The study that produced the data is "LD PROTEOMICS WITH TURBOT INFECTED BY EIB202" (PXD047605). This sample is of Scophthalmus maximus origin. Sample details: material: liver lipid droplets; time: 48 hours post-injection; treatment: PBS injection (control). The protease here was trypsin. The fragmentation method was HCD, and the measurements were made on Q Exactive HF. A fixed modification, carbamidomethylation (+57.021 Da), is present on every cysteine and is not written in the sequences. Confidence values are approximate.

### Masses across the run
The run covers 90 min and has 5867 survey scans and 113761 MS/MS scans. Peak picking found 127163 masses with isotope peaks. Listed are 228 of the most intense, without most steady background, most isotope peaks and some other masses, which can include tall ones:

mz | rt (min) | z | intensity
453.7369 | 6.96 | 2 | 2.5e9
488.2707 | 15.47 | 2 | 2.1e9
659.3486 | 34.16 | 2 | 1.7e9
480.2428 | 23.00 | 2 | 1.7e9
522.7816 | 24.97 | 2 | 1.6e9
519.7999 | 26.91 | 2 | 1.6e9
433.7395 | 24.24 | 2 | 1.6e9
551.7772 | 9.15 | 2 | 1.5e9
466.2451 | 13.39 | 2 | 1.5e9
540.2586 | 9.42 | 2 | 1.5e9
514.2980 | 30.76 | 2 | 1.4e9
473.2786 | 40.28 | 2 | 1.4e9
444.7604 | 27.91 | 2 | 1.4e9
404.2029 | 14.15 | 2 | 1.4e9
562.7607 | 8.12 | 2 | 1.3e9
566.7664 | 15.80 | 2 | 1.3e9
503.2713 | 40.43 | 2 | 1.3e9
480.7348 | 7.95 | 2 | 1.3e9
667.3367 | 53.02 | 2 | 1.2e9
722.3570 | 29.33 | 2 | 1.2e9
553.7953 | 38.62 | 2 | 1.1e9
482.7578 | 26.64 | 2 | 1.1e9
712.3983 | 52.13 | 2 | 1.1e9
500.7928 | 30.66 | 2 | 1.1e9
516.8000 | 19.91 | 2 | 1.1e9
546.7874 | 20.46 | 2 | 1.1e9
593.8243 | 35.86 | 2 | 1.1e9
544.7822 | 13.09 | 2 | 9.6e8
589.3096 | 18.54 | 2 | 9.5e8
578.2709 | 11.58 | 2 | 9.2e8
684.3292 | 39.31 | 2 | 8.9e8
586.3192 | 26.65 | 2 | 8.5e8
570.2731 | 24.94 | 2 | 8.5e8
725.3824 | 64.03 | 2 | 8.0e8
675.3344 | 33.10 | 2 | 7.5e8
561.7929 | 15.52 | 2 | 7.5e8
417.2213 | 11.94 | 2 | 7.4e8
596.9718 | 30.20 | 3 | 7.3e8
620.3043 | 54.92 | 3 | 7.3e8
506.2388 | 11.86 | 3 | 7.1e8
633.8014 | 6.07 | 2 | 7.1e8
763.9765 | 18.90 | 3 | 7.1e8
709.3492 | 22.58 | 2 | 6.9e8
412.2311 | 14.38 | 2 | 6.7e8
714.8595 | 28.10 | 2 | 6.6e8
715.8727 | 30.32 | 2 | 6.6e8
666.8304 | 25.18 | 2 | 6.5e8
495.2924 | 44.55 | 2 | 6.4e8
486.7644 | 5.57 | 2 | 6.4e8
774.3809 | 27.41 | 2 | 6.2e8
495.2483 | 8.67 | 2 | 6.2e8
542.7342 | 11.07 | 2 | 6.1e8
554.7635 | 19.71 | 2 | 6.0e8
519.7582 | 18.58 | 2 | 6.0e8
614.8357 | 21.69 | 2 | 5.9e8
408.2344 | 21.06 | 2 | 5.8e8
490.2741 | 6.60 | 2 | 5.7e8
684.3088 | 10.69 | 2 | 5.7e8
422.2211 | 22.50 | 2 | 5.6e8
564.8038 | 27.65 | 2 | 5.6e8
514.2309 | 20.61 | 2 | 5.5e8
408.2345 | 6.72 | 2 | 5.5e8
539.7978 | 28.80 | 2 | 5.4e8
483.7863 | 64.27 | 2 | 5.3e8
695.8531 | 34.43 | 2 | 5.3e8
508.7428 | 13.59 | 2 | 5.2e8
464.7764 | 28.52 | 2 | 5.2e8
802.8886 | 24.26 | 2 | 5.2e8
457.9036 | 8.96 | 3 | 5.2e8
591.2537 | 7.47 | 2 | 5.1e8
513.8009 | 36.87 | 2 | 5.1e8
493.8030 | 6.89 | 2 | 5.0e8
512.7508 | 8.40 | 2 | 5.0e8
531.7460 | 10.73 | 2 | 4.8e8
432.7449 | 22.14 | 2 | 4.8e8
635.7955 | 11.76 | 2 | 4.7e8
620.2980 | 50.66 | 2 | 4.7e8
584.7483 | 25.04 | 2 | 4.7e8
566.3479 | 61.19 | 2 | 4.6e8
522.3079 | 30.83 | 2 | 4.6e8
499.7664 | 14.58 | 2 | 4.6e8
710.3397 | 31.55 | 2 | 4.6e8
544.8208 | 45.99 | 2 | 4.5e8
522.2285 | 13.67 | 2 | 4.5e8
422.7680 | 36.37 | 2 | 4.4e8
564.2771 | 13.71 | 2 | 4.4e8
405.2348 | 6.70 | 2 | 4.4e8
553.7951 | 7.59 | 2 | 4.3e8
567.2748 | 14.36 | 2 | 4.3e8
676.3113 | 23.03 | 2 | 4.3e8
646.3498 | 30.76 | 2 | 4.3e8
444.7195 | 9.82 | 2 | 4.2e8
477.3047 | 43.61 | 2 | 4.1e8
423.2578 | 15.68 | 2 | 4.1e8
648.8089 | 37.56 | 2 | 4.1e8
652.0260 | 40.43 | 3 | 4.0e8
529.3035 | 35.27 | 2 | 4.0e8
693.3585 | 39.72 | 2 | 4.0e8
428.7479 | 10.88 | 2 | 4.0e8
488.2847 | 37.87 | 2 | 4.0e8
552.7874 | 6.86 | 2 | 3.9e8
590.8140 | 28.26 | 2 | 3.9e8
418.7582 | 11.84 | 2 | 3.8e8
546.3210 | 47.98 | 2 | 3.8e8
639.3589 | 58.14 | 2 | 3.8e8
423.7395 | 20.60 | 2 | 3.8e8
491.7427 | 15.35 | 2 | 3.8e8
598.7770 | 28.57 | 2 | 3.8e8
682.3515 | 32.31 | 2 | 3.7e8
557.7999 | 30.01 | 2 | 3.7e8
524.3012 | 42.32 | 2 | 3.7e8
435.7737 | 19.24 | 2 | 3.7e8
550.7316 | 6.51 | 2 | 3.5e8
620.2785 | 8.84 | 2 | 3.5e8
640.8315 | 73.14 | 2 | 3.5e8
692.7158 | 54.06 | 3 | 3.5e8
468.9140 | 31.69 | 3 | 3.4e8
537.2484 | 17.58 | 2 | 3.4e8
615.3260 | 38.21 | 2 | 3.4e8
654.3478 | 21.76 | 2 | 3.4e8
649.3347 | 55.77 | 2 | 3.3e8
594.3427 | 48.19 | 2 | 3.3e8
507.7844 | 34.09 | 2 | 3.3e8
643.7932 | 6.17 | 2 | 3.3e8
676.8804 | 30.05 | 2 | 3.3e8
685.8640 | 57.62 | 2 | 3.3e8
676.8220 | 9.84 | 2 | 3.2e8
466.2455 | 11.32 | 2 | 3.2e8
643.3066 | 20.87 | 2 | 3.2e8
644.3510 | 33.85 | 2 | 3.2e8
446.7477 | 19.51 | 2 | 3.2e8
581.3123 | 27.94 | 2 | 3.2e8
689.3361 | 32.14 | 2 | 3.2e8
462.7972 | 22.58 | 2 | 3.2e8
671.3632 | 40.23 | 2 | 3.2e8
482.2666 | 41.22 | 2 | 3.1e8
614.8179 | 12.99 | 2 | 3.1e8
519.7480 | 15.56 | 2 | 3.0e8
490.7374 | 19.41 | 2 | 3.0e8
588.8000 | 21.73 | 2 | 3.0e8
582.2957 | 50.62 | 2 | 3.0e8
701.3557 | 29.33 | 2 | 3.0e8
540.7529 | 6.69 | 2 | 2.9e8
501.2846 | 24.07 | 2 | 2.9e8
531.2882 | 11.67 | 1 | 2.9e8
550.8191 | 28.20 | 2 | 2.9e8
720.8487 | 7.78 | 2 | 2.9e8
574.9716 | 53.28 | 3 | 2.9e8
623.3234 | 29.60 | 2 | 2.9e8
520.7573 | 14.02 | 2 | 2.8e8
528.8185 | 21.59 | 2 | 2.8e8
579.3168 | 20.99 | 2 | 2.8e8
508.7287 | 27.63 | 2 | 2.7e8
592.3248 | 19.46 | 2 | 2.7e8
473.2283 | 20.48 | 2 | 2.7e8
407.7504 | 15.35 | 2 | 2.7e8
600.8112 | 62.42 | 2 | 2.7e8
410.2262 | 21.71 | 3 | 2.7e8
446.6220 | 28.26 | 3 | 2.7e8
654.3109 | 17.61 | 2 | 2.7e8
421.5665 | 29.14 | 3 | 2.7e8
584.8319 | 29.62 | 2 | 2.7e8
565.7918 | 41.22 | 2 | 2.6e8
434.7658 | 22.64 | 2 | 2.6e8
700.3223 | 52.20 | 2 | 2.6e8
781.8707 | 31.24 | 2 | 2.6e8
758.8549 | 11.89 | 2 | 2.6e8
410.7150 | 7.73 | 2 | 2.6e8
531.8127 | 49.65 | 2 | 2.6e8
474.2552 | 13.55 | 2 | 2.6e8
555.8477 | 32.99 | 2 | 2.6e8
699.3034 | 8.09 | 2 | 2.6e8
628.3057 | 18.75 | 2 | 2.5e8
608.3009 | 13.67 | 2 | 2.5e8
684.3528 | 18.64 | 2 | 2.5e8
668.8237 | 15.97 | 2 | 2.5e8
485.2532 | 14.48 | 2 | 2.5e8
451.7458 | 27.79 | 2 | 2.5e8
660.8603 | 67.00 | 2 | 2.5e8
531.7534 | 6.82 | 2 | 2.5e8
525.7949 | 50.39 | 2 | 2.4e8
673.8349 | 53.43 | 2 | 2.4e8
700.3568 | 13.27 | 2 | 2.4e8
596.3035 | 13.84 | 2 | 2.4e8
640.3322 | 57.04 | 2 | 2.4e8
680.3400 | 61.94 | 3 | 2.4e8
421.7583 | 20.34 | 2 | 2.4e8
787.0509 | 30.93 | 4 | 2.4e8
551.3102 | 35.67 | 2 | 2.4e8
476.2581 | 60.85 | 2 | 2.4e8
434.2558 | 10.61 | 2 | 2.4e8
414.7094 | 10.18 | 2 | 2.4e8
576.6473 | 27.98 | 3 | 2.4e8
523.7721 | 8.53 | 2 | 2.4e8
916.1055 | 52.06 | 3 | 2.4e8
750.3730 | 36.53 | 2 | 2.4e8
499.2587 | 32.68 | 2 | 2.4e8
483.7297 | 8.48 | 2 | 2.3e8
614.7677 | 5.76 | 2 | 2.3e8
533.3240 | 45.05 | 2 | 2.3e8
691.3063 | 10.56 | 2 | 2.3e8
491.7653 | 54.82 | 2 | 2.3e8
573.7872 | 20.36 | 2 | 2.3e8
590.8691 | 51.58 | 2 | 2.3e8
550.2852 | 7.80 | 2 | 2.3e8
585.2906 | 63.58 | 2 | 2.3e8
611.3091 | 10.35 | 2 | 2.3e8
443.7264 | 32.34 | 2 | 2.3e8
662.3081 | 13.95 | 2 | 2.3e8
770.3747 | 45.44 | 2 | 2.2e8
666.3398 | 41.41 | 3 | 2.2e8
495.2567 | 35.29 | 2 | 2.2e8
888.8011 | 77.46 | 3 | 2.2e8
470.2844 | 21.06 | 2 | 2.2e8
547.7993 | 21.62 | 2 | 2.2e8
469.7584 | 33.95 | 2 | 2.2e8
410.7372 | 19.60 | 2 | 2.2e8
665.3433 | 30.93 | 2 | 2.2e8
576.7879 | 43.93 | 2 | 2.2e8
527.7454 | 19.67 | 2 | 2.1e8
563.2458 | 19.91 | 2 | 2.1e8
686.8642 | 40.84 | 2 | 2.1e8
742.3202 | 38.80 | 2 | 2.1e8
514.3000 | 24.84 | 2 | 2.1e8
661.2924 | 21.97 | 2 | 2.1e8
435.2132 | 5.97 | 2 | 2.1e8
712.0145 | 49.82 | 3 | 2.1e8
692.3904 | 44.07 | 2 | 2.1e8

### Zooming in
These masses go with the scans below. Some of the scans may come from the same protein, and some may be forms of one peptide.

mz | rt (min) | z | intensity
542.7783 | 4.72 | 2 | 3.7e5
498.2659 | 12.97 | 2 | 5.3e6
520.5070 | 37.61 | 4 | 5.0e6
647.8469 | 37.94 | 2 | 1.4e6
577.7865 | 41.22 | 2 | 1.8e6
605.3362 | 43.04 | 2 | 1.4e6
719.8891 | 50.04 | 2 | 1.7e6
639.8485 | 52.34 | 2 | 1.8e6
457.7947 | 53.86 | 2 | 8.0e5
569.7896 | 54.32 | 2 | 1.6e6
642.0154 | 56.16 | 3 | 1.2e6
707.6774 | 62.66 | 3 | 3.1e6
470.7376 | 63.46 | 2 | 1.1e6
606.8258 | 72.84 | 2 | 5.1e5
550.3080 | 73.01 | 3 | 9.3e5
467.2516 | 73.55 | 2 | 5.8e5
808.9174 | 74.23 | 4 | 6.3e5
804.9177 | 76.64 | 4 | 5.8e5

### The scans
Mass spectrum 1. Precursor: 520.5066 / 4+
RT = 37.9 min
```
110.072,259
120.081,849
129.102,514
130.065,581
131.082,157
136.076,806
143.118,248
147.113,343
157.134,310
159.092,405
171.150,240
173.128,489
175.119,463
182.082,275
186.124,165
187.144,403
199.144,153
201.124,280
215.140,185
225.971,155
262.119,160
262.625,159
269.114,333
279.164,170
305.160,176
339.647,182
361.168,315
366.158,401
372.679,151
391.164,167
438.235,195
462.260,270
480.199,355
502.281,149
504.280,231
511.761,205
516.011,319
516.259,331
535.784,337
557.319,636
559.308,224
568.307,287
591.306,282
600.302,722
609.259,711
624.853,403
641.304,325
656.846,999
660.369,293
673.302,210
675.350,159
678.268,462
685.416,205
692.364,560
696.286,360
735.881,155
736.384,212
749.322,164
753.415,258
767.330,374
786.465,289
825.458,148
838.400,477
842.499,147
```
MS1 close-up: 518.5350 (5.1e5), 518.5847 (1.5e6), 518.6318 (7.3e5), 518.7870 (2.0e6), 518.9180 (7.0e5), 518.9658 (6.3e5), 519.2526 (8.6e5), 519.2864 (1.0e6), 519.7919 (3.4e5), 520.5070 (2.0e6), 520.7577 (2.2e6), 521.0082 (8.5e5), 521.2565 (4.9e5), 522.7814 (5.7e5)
Identified fragments: -
Likeliest peptide: no peptide assigned

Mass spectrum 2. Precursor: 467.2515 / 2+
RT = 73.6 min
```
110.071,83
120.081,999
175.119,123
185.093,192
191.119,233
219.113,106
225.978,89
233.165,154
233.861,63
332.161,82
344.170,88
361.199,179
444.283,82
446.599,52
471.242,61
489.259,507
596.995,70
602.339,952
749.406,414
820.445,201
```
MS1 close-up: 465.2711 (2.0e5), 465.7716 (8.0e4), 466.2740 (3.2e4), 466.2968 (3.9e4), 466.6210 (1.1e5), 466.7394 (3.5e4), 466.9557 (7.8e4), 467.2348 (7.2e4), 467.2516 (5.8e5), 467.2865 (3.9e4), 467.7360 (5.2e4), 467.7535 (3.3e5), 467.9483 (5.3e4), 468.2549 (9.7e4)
Identified fragments: y1 +R 175.119 | y2 +W 361.199 | y3 +Q 489.259 | y4 +L 602.339 | y5 +F 749.406 | y6 +A 820.445 | b2 +(ac)-AA 185.093 | b3 +F 332.161 | y2-NH3 344.170 | internal AF-CO 191.119 | internal AF 219.113 | immonium F 120.081
Likeliest peptide: (ac)-AAFLQWR
Confidence: high, 99%

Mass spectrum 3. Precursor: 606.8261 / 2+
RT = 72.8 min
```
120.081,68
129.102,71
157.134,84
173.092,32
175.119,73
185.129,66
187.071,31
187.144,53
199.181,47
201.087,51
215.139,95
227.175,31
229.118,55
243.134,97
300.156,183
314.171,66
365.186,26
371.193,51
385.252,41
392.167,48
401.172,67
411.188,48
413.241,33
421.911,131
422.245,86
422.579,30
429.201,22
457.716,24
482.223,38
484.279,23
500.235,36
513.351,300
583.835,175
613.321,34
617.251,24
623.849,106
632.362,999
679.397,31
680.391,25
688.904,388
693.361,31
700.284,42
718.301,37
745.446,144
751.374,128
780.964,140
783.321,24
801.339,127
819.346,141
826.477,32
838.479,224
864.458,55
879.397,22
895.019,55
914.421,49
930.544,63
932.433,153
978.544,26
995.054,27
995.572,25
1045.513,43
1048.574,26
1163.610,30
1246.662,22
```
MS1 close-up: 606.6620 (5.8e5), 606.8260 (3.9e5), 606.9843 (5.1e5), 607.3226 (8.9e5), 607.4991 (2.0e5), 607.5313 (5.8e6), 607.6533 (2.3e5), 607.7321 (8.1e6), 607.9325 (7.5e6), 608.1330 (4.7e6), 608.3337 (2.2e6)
Identified fragments: y1 +R 175.119 | y3 +IP 385.252 | y5 +FF 679.397 | y8 +ADL 978.544 | immonium F 120.081
Likeliest peptide: FSADLFFIPR
Confidence: medium, 65%
Also possible: something else, very low, 35%

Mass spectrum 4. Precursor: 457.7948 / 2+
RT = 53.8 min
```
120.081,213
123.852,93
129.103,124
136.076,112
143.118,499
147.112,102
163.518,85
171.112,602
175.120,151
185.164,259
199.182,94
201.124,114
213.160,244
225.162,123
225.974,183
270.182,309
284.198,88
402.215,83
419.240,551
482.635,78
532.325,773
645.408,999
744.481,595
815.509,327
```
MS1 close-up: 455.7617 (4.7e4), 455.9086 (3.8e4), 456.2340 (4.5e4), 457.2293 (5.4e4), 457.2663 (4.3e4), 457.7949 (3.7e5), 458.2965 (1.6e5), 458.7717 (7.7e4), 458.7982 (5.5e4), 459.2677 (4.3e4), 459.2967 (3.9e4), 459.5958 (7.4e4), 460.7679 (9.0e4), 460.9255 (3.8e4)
Identified fragments: y1 +R 175.120 | y3 +PF 419.240 | y4 +I 532.325 | y5 +I 645.408 | y6 +V 744.481 | y7 +A 815.509 | b2 +VA 171.112 | b3 +V 270.182 | y3-NH3 402.215 | a2 143.118 | internal VI-CO 185.164 | internal VI 213.160 | internal AVI 284.198 | immonium F 120.081
Likeliest peptide: VAVIIPFR
Confidence: high, 99%

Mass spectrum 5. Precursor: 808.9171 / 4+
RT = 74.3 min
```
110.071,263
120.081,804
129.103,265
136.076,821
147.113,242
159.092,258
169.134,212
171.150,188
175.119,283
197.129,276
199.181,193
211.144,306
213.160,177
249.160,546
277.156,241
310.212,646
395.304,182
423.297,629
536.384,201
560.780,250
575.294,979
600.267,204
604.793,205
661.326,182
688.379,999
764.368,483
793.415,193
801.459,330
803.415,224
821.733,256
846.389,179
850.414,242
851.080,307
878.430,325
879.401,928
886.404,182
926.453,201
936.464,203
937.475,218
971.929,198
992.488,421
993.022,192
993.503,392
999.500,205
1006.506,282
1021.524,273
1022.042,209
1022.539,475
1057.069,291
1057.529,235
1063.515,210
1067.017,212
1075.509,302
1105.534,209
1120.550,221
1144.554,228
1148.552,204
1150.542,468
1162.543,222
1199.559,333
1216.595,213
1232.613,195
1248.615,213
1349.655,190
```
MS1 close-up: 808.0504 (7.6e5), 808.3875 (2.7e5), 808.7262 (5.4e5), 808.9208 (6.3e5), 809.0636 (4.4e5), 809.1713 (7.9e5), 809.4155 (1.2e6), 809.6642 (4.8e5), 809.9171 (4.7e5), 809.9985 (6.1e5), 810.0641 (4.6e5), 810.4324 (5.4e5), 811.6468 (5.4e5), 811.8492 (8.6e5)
Identified fragments: y1 +K 147.113 | y5 575.294 | y6 +I 688.379 | y7 +I 801.459 | y10 +N(deam)GM(ox) 1120.550 | y10²⁺ 560.780 | y12 +GA 1248.615 | y19²⁺ 1067.017 | y20²⁺ +Y 1148.552 | b2 +IP 211.144 | b3 +V 310.212 | b4 +L 423.297 | b5 +I 536.384 | b17²⁺ 936.464 | b18²⁺ +L 993.022 | b19²⁺ +G 1021.524 | b20²⁺ +A 1057.069 | b23²⁺ +N(deam)GM(ox) 1216.595 | y1-H2O 129.103 | y2-NH3 277.156 | b26-NH3²⁺ 1349.655 | a4 395.304 | internal PV-CO 169.134 | internal PV 197.129 | internal VL 213.160 | immonium H 110.071 | immonium F 120.081 | immonium Y 136.076
Likeliest peptide: IPVLIGSGVTYDNIEHYLGAN(deam)GM(ox)IIGSHFK
Confidence: medium, 65%
Also possible: something else, very low, 35%

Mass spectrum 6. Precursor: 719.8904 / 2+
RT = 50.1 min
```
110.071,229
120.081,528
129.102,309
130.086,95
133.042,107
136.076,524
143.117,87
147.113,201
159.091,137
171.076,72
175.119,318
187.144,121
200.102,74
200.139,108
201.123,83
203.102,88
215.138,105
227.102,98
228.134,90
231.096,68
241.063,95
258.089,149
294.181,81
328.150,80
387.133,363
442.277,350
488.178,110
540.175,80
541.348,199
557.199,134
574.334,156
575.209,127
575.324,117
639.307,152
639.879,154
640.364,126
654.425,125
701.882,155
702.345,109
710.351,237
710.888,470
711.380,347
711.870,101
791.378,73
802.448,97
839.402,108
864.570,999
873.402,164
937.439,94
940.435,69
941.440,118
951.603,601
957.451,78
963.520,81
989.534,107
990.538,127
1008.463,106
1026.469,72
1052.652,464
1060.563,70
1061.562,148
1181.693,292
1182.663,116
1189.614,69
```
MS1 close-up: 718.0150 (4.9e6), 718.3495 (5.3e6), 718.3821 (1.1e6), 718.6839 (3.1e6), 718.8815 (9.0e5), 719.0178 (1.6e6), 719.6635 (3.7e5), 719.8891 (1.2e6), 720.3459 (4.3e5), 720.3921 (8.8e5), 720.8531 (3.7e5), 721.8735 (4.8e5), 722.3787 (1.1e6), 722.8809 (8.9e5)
Identified fragments: y1 +R 175.119 | y4 +GPL 442.277 | y5 +V 541.348 | y6 +L 654.425 | y8 +PL 864.570 | y9 +S 951.603 | y10 +T 1052.652 | y11 +E 1181.693 | y12²⁺ +P 639.879 | b2 +CP 258.089 | b3 +E 387.133 | b4 +T 488.178 | b5 +S 575.209 | b5-H2O 557.199 | a1 133.042 | parent-H2O²⁺ 710.888 | parent-NH3²⁺ 711.380 | internal ET-CO 203.102 | internal PE 227.102 | internal ET 231.096 | internal PET 328.150
Likeliest peptide: CPETSPLLVGPLR
Confidence: high, 99%

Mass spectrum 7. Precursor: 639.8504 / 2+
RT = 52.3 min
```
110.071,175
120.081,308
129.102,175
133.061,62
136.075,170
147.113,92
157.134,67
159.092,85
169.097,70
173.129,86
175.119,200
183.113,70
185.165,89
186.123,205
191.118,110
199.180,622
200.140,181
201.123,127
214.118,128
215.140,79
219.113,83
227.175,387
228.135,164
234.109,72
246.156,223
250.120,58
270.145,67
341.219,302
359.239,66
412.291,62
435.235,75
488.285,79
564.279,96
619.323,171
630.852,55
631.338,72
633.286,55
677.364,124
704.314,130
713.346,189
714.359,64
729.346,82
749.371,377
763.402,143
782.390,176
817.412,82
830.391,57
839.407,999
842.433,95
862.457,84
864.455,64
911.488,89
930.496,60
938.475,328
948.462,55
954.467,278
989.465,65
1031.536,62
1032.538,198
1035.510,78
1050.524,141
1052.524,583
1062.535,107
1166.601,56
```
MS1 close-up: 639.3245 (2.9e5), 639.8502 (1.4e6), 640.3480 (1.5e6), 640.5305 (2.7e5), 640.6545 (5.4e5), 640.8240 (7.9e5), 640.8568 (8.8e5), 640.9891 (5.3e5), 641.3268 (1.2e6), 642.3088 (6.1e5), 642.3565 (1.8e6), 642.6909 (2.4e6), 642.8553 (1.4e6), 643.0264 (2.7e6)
Identified fragments: y1 +R 175.119 | y3 +AL 359.239 | y4 +E 488.285 | y5 +M 619.323 | y6 +Y 782.390 | y7 +G 839.407 | y8 +V 938.475 | y9 +N 1052.524 | b2 +LL 227.175 | b3 +N 341.219 | a2 199.180 | parent-NH3²⁺ 631.338 | internal NV-CO 186.123 | internal LN-CO 200.140 | internal NV 214.118 | internal LN 228.135 | immonium Y 136.075
Likeliest peptide: LLNVGYMEALR
Confidence: high, 99%
Another precursor seems to contribute: LLVNYLEPYR (2+), giving y3 435.235 | y4 564.279 | y5 677.364 | y7 954.467

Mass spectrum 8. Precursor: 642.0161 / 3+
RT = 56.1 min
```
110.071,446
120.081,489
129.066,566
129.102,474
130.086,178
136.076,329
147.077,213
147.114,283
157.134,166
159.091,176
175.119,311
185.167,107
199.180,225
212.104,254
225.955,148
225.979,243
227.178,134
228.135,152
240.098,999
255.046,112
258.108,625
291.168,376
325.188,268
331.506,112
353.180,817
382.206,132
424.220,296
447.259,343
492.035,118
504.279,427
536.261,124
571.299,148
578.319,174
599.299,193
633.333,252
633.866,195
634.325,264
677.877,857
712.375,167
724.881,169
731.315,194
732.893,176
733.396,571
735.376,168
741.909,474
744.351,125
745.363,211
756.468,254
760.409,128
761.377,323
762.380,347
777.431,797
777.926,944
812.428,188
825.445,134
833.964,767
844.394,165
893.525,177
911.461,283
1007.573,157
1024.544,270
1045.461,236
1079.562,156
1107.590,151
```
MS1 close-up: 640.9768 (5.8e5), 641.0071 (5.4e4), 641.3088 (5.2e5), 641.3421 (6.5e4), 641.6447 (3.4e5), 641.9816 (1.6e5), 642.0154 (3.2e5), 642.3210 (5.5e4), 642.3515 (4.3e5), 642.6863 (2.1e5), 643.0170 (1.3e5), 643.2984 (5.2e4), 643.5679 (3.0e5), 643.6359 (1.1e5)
Identified fragments: y1 +K 147.114 | y3 +GS 291.168 | y5 +GV 447.259 | y8 +IPV 756.468 | y9 +H 893.525 | y10 +N 1007.573 | y10²⁺ 504.279 | y13²⁺ +SLF 677.877 | y14²⁺ +Q 741.909 | y15²⁺ +A 777.431 | y16²⁺ +L 833.964 | b2 +EQ 258.108 | y1-H2O 129.102 | y1-NH3 130.086 | y14-H2O²⁺ 732.893 | y14-NH3²⁺ 733.396 | y16-NH3²⁺ 825.445 | b2-H2O 240.098 | b3-H2O 353.180 | b4-H2O 424.220 | immonium H 110.071 | immonium F 120.081 | y15²⁺ isotope 777.926
Likeliest peptide: EQLAQSLFNHIPVGVGSK
Confidence: high, 99%

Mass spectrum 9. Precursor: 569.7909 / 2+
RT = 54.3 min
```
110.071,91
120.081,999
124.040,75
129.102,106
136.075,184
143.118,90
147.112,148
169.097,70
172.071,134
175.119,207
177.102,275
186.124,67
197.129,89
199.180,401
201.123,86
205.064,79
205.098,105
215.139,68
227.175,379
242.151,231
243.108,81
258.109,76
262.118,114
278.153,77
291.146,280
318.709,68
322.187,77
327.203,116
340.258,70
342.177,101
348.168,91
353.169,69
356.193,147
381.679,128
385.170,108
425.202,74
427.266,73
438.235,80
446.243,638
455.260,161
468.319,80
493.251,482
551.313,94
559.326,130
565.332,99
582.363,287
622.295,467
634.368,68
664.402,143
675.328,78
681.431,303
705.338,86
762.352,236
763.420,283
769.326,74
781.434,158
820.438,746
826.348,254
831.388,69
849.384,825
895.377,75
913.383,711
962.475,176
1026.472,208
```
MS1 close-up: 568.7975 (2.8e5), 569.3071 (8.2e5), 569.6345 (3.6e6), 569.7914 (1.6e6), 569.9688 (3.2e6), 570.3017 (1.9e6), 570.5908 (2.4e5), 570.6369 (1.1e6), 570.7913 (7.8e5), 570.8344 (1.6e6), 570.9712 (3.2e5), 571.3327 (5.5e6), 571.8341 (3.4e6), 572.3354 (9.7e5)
Identified fragments: y1 +K 147.112 | y2 +M 278.153 | y4 +PA 446.243 | y5 +L 559.326 | y7 +GF 763.420 | y8 +G 820.438 | b3 +GGG 172.071 | y1-H2O 129.102 | b8-H2O 675.328 | internal GGF 262.118 | immonium F 120.081
Likeliest peptide: GGGFGGFLPAMK
Confidence: high, 99%
Another precursor seems to contribute: ILLQNVISGM(ox)EGNFR (3+), giving y1 175.119 | b2 227.175 | y2 322.187 | b3 340.258 | b4 468.319 | y4 493.251 | b5 582.363 | y5 622.295 | b6 681.431 | y6 769.326 | y7 826.348 | y8 913.383 | y9 1026.472

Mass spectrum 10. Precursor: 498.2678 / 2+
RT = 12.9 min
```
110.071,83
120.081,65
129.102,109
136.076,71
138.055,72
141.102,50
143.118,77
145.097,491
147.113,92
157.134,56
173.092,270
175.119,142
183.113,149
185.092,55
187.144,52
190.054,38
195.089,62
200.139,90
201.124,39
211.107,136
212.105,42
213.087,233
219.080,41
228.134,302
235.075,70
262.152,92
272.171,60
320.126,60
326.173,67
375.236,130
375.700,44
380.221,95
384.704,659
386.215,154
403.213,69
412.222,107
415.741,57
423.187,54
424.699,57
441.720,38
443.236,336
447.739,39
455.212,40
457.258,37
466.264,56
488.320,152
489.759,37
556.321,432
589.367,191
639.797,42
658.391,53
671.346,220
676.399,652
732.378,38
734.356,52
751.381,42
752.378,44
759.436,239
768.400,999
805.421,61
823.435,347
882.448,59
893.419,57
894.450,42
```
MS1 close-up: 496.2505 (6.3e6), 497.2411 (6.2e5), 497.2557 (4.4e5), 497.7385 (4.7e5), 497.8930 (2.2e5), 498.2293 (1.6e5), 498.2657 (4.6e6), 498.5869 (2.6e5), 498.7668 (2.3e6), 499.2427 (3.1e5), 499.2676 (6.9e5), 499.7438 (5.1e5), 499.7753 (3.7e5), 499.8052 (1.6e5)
Identified fragments: y1 +R 175.119 | y4 +PGG 386.215 | y5 +G 443.236 | y6 +L 556.321 | y7 +D 671.346 | y8 +P 768.400 | y8²⁺ 384.704 | y9 +N 882.448 | b2 +IN 228.134 | y8-NH3 751.381 | y8-H2O²⁺ 375.700 | b2-NH3 211.107 | b4-NH3 423.187 | a2 200.139 | parent-NH3²⁺ 489.759 | internal PD-CO 185.092 | internal NP 212.105 | internal PD 213.087 | internal PDL 326.173
Likeliest peptide: INPDLGPGGR
Confidence: high, 99%

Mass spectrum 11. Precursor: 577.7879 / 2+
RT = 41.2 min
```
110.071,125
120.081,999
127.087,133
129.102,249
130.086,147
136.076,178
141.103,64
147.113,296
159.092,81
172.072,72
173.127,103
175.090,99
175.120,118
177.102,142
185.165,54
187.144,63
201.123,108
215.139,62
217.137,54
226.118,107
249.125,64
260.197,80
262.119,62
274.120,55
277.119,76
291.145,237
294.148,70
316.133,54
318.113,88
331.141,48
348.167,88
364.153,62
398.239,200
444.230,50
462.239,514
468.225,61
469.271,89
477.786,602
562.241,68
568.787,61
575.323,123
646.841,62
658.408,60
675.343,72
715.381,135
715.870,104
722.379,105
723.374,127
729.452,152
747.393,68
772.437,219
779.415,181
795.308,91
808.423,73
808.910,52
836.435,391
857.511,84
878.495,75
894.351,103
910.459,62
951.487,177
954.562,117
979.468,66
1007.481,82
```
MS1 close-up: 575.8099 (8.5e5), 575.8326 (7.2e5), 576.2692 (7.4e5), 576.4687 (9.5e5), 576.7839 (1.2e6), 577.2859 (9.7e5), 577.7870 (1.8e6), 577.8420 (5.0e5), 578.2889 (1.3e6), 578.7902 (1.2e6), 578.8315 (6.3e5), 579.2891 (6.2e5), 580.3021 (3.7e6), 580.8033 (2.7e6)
Against scan 9, the neutral mass is about 15.99 Da heavier. The peaks in common include scan 9's b3 and y1. Moved by the same mass: that scan's y2 to 294.148, y4 to 462.239, y5 to 575.323, y7 to 779.415, y8 to 836.435.
Identified fragments: y1 +K 147.113 | y2 +M(ox) 294.148 | y4 +PA 462.239 | y5 +L 575.323 | y7 +GF 779.415 | y8 +G 836.435 | b3 +GGG 172.072 | y1-H2O 129.102 | y1-NH3 130.086 | y2-NH3 277.119 | y4-CH4SO 398.239 | y4-H2O 444.230 | y8-CH4SO 772.437 | b7-H2O 562.241 | parent-H2O²⁺ 568.787 | internal GGF 262.119 | internal PAM(ox) 316.133 | immonium F 120.081
Likeliest peptide: GGGFGGFLPAM(ox)K
Confidence: high, 99%

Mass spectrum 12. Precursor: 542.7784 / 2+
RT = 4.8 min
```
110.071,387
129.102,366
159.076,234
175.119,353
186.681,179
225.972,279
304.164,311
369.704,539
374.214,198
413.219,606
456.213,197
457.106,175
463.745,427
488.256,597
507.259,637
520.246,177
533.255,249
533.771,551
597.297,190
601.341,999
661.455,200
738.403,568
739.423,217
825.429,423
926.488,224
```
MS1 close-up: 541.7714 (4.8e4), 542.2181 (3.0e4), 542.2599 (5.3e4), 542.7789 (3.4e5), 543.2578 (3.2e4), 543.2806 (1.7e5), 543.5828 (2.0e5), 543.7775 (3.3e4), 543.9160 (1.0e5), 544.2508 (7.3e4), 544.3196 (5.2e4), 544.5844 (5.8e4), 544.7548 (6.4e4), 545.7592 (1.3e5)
Identified fragments: y1 +R 175.119 | y3 +QA 374.214 | y4 +N 488.256 | y5 +L 601.341 | y6 +H 738.403 | y6²⁺ 369.704 | y7 +S 825.429 | y7²⁺ 413.219 | y8 +T 926.488 | y8²⁺ 463.745 | y9²⁺ +S 507.259 | b2 +AS 159.076 | b6 597.297 | parent-H2O²⁺ 533.771 | immonium H 110.071
Likeliest peptide: ASTSHLNQAR
Confidence: high, 99%

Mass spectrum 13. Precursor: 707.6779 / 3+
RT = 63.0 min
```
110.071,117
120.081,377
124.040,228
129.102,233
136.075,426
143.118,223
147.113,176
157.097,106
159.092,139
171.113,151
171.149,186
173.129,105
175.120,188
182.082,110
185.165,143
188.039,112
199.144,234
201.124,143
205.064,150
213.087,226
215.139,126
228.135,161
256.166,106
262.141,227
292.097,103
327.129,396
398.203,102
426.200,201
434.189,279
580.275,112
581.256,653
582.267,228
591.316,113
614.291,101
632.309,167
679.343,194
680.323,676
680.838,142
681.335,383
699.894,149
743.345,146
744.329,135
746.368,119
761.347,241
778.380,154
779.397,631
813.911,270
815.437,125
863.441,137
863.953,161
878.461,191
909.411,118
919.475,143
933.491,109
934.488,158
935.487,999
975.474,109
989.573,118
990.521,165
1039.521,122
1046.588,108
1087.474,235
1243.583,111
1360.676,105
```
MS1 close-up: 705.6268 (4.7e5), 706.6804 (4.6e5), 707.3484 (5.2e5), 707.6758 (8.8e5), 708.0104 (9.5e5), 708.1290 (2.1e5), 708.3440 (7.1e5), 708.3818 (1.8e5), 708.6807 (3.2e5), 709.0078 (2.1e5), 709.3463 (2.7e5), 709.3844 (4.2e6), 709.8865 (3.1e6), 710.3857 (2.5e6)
Identified fragments: -
Likeliest peptide: no confident match

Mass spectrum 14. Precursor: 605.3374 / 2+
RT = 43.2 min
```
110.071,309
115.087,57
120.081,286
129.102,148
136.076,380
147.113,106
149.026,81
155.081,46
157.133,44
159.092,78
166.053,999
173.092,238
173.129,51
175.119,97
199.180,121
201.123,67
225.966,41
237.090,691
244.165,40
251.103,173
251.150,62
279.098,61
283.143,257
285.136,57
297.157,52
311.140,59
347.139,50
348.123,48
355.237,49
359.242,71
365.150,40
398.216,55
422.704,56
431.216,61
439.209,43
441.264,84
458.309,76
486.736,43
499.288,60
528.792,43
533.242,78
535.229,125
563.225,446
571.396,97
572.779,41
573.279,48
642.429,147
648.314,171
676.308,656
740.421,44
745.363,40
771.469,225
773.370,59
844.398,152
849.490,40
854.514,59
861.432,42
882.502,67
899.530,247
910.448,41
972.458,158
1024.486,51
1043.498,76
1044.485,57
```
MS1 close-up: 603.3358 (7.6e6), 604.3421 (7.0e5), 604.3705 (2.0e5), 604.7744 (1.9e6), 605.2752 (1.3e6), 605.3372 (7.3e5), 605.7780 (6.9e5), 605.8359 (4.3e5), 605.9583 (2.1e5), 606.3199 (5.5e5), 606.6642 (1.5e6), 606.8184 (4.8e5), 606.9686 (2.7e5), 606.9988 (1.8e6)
Identified fragments: y1 +R 175.119 | y3 +LA 359.242 | y4 +V 458.309 | y5 +L 571.396 | y6 +A 642.429 | y7 +E 771.469 | y8 +Q 899.530 | b2 +FY 311.140 | y8-NH3 882.502 | y8-H2O²⁺ 441.264 | a2 283.143 | immonium F 120.081 | immonium Y 136.076
Likeliest peptide: FYQEALVLAR
Confidence: high, 99%

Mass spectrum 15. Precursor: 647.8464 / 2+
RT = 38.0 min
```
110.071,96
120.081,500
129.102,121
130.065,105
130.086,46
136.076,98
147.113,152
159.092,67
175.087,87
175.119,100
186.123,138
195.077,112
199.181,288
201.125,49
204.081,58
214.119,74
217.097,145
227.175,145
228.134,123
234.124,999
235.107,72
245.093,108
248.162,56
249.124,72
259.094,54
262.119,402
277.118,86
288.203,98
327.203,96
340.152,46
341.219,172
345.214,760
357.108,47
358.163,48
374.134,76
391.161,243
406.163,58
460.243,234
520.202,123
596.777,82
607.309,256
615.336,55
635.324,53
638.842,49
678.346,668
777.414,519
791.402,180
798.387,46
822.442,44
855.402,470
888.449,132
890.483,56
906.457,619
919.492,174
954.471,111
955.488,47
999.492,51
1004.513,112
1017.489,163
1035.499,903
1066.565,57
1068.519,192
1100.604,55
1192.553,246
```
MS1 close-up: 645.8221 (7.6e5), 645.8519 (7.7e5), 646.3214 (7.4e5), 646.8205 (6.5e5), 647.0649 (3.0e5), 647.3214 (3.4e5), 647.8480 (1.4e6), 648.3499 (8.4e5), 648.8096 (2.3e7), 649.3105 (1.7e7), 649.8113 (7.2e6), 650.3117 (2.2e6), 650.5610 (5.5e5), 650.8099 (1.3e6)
Compared with scan 7, this peptide measures about 15.99 Da heavier. The peaks in common include scan 7's b2, b3 and y1. Moved by the same mass: scan 7's y5 to 635.324, y6 to 798.387, y7 to 855.402, y8 to 954.471, y9 to 1068.519.
Identified fragments: y1 +R 175.119 | y2 +L 288.203 | y5 +M(ox)EA 635.324 | y6 +Y 798.387 | y7 +G 855.402 | y8 +V 954.471 | y9 +N 1068.519 | b2 +LL 227.175 | b3 +N 341.219 | y7-CH4SO 791.402 | y9-CH4SO 1004.513 | a2 199.181 | parent-H2O²⁺ 638.842 | immonium Y 136.076
Likeliest peptide: LLNVGYM(ox)EALR
Confidence: high, 99%
Another precursor seems to contribute: NFEEVAFDPTK (2+), giving y1 147.113 | y2 248.162 | b2 262.119 | y3 345.214 | b3 391.161 | y4 460.243 | b4 520.202 | y5 607.309 | y6 678.346 | y7 777.414 | y8 906.457 | y9 1035.499

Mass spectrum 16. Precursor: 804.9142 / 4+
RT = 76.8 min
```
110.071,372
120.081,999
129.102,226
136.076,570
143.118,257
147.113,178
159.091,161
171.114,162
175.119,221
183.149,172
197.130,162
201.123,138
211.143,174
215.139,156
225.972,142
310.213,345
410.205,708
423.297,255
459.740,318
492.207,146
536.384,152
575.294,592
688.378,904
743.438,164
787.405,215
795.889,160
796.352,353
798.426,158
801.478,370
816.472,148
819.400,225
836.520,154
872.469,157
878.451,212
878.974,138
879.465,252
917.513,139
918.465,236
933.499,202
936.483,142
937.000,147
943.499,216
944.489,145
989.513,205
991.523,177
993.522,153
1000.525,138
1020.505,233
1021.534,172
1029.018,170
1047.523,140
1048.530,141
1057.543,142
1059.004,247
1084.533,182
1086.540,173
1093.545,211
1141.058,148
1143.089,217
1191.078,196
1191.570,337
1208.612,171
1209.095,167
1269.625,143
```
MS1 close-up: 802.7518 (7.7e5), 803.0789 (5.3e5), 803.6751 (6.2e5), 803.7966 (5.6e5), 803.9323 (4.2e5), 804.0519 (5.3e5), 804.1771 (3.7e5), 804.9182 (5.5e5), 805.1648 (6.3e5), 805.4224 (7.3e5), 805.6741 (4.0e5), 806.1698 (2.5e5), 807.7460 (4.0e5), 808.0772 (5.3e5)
Identified fragments: y1 +K 147.113 | y5 575.294 | y6 +I 688.378 | y9 +GMI 989.513 | y17²⁺ 944.489 | y19²⁺ +DN 1059.004 | y21²⁺ +TY 1191.078 | b2 +IP 211.143 | b3 +V 310.213 | b4 +L 423.297 | b5 +I 536.384 | b9 836.520 | b17²⁺ 936.483 | b19²⁺ +LG 1021.534 | b22²⁺ +AN(deam)G 1143.089 | b23²⁺ +M 1208.612 | y1-H2O 129.102 | y10-H2O 1086.540 | b20-NH3²⁺ 1048.530 | a2 183.149 | internal IG-CO 143.118 | internal IG 171.114 | internal PV 197.130 | internal VT 201.123 | immonium H 110.071 | immonium F 120.081 | immonium Y 136.076 | y21²⁺ isotope 1191.570
Likeliest peptide: IPVLIGSGVTYDNIEHYLGAN(deam)GMIIGSHFK
Confidence: medium, 65%
Also possible: IPVLIGSGVTYDN(deam)IEHYLGANGMIIGSHFK, very low, 10%; something else, very low, 25%

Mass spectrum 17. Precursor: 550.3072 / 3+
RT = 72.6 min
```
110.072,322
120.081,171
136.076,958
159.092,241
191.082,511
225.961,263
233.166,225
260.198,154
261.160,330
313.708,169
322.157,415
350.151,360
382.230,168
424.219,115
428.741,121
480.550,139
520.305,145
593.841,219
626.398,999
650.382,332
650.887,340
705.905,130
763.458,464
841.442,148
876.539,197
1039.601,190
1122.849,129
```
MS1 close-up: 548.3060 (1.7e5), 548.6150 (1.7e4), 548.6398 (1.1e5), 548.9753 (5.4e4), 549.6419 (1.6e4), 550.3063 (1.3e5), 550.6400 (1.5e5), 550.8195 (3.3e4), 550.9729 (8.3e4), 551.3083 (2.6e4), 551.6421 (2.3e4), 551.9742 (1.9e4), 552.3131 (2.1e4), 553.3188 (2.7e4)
Identified fragments: y5 626.398 | y5²⁺ 313.708 | y6 +H 763.458 | y6²⁺ 382.230 | y7 +L 876.539 | y8 +Y 1039.601 | y8²⁺ 520.305 | y9²⁺ +F 593.841 | y10²⁺ +L 650.382 | b2 +YW 350.151 | a2 322.157 | internal LF-CO 233.166 | internal LF 261.160 | immonium H 110.072 | immonium F 120.081 | immonium Y 136.076 | immonium W 159.092 | y10²⁺ isotope 650.887
Likeliest peptide: YWLFYLHPILQR
Confidence: high, 99%

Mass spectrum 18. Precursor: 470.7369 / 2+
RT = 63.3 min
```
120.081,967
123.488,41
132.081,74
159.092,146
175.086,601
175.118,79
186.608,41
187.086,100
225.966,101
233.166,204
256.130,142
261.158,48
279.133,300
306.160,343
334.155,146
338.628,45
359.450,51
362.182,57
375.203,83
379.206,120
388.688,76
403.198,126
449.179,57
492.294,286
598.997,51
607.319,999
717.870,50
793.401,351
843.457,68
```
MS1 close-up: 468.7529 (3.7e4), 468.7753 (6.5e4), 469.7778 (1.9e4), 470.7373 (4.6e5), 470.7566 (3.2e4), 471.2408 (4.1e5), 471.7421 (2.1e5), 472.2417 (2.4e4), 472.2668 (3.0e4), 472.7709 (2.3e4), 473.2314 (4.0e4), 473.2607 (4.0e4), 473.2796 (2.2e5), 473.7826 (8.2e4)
Identified fragments: y1 +R 175.118 | y3 +FG 379.206 | y4 +L 492.294 | y5 +D 607.319 | y6 +W 793.401 | b2 +FW 334.155 | b3 +D 449.179 | y3-NH3 362.182 | y6-NH3²⁺ 388.688 | a2 306.160 | internal LF-CO 233.166 | internal LF 261.158 | immonium F 120.081 | immonium W 159.092
Likeliest peptide: FWDLFGR
Confidence: high, 99%

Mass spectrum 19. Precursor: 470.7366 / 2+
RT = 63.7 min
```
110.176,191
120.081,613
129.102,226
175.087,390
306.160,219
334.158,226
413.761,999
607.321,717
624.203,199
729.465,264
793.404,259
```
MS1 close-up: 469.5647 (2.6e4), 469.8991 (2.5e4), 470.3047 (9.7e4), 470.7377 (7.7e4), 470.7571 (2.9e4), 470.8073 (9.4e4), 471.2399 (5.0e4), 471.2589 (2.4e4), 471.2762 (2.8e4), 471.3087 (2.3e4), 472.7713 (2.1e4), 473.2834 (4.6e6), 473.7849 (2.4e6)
The same precursor as scan 18 and at about the same time. Recurring here: that scan's b2, y5 and y6.
Identified fragments: y5 607.321 | y6 +W 793.404 | b2 +FW 334.158 | a2 306.160 | immonium F 120.081
Likeliest peptide: FWDLFGR
Confidence: fairly high, 90%

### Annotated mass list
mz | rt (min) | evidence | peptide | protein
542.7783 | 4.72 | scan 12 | ASTSHLNQAR | Anion exchange protein (A0A6A4TUL7)
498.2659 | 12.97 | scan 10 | INPDLGPGGR | b4galt1l
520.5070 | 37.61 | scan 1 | no label | -
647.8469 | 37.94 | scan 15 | LLNVGYM(ox)EALR | b4galt1l
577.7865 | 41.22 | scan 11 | GGGFGGFLPAM(ox)K | rtcb
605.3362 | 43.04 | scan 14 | FYQEALVLAR | Anion exchange protein (A0A6A4TUL7)
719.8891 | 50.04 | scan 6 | CPETSPLLVGPLR | b4galt1l
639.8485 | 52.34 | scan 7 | LLNVGYMEALR | b4galt1l
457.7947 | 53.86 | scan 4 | VAVIIPFR | b4galt1l
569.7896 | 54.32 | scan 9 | GGGFGGFLPAMK | rtcb
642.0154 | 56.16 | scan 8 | EQLAQSLFNHIPVGVGSK | rtcb
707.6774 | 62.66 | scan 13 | no label | -
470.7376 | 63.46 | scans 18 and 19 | FWDLFGR | BtpA domain containing protein isoform 5 (A0A2U9BDF8)
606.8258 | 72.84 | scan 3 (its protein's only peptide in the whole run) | FSADLFFIPR (uncertain) | ZBTB8OS, if the peptide is right (rests on one peptide)
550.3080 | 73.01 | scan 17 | YWLFYLHPILQR | b4galt1l
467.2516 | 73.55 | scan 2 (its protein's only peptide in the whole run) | (ac)-AAFLQWR | vps11 (rests on one peptide)
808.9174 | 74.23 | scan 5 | IPVLIGSGVTYDNIEHYLGAN(deam)GM(ox)IIGSHFK (uncertain) | BtpA domain containing protein isoform 5 (A0A2U9BDF8), if the peptide is right
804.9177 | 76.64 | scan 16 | IPVLIGSGVTYDNIEHYLGAN(deam)GMIIGSHFK (uncertain) | BtpA domain containing protein isoform 5 (A0A2U9BDF8), if the peptide is right

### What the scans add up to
- Scans 4, 6, 7, 10, 15 and 17: 5 peptides of Beta-1,4-galactosyltransferase (b4galt1l, A0A8D3CPJ8). These scans cover residues 94-106, 121-130, 142-149, 157-168 and 191-201 of its 361 residues.
- Scans 8, 9 and 11: 2 peptides of RNA-splicing ligase RtcB homolog (rtcb, A0A2U9BPL2). These scans cover residues 56-67 and 141-158 of its 505 residues.
- Scans 12 and 14: 2 peptides of Anion exchange protein (F2P81_000004, A0A6A4TUL7). These scans cover residues 652-661 and 744-753 of its 1782 residues.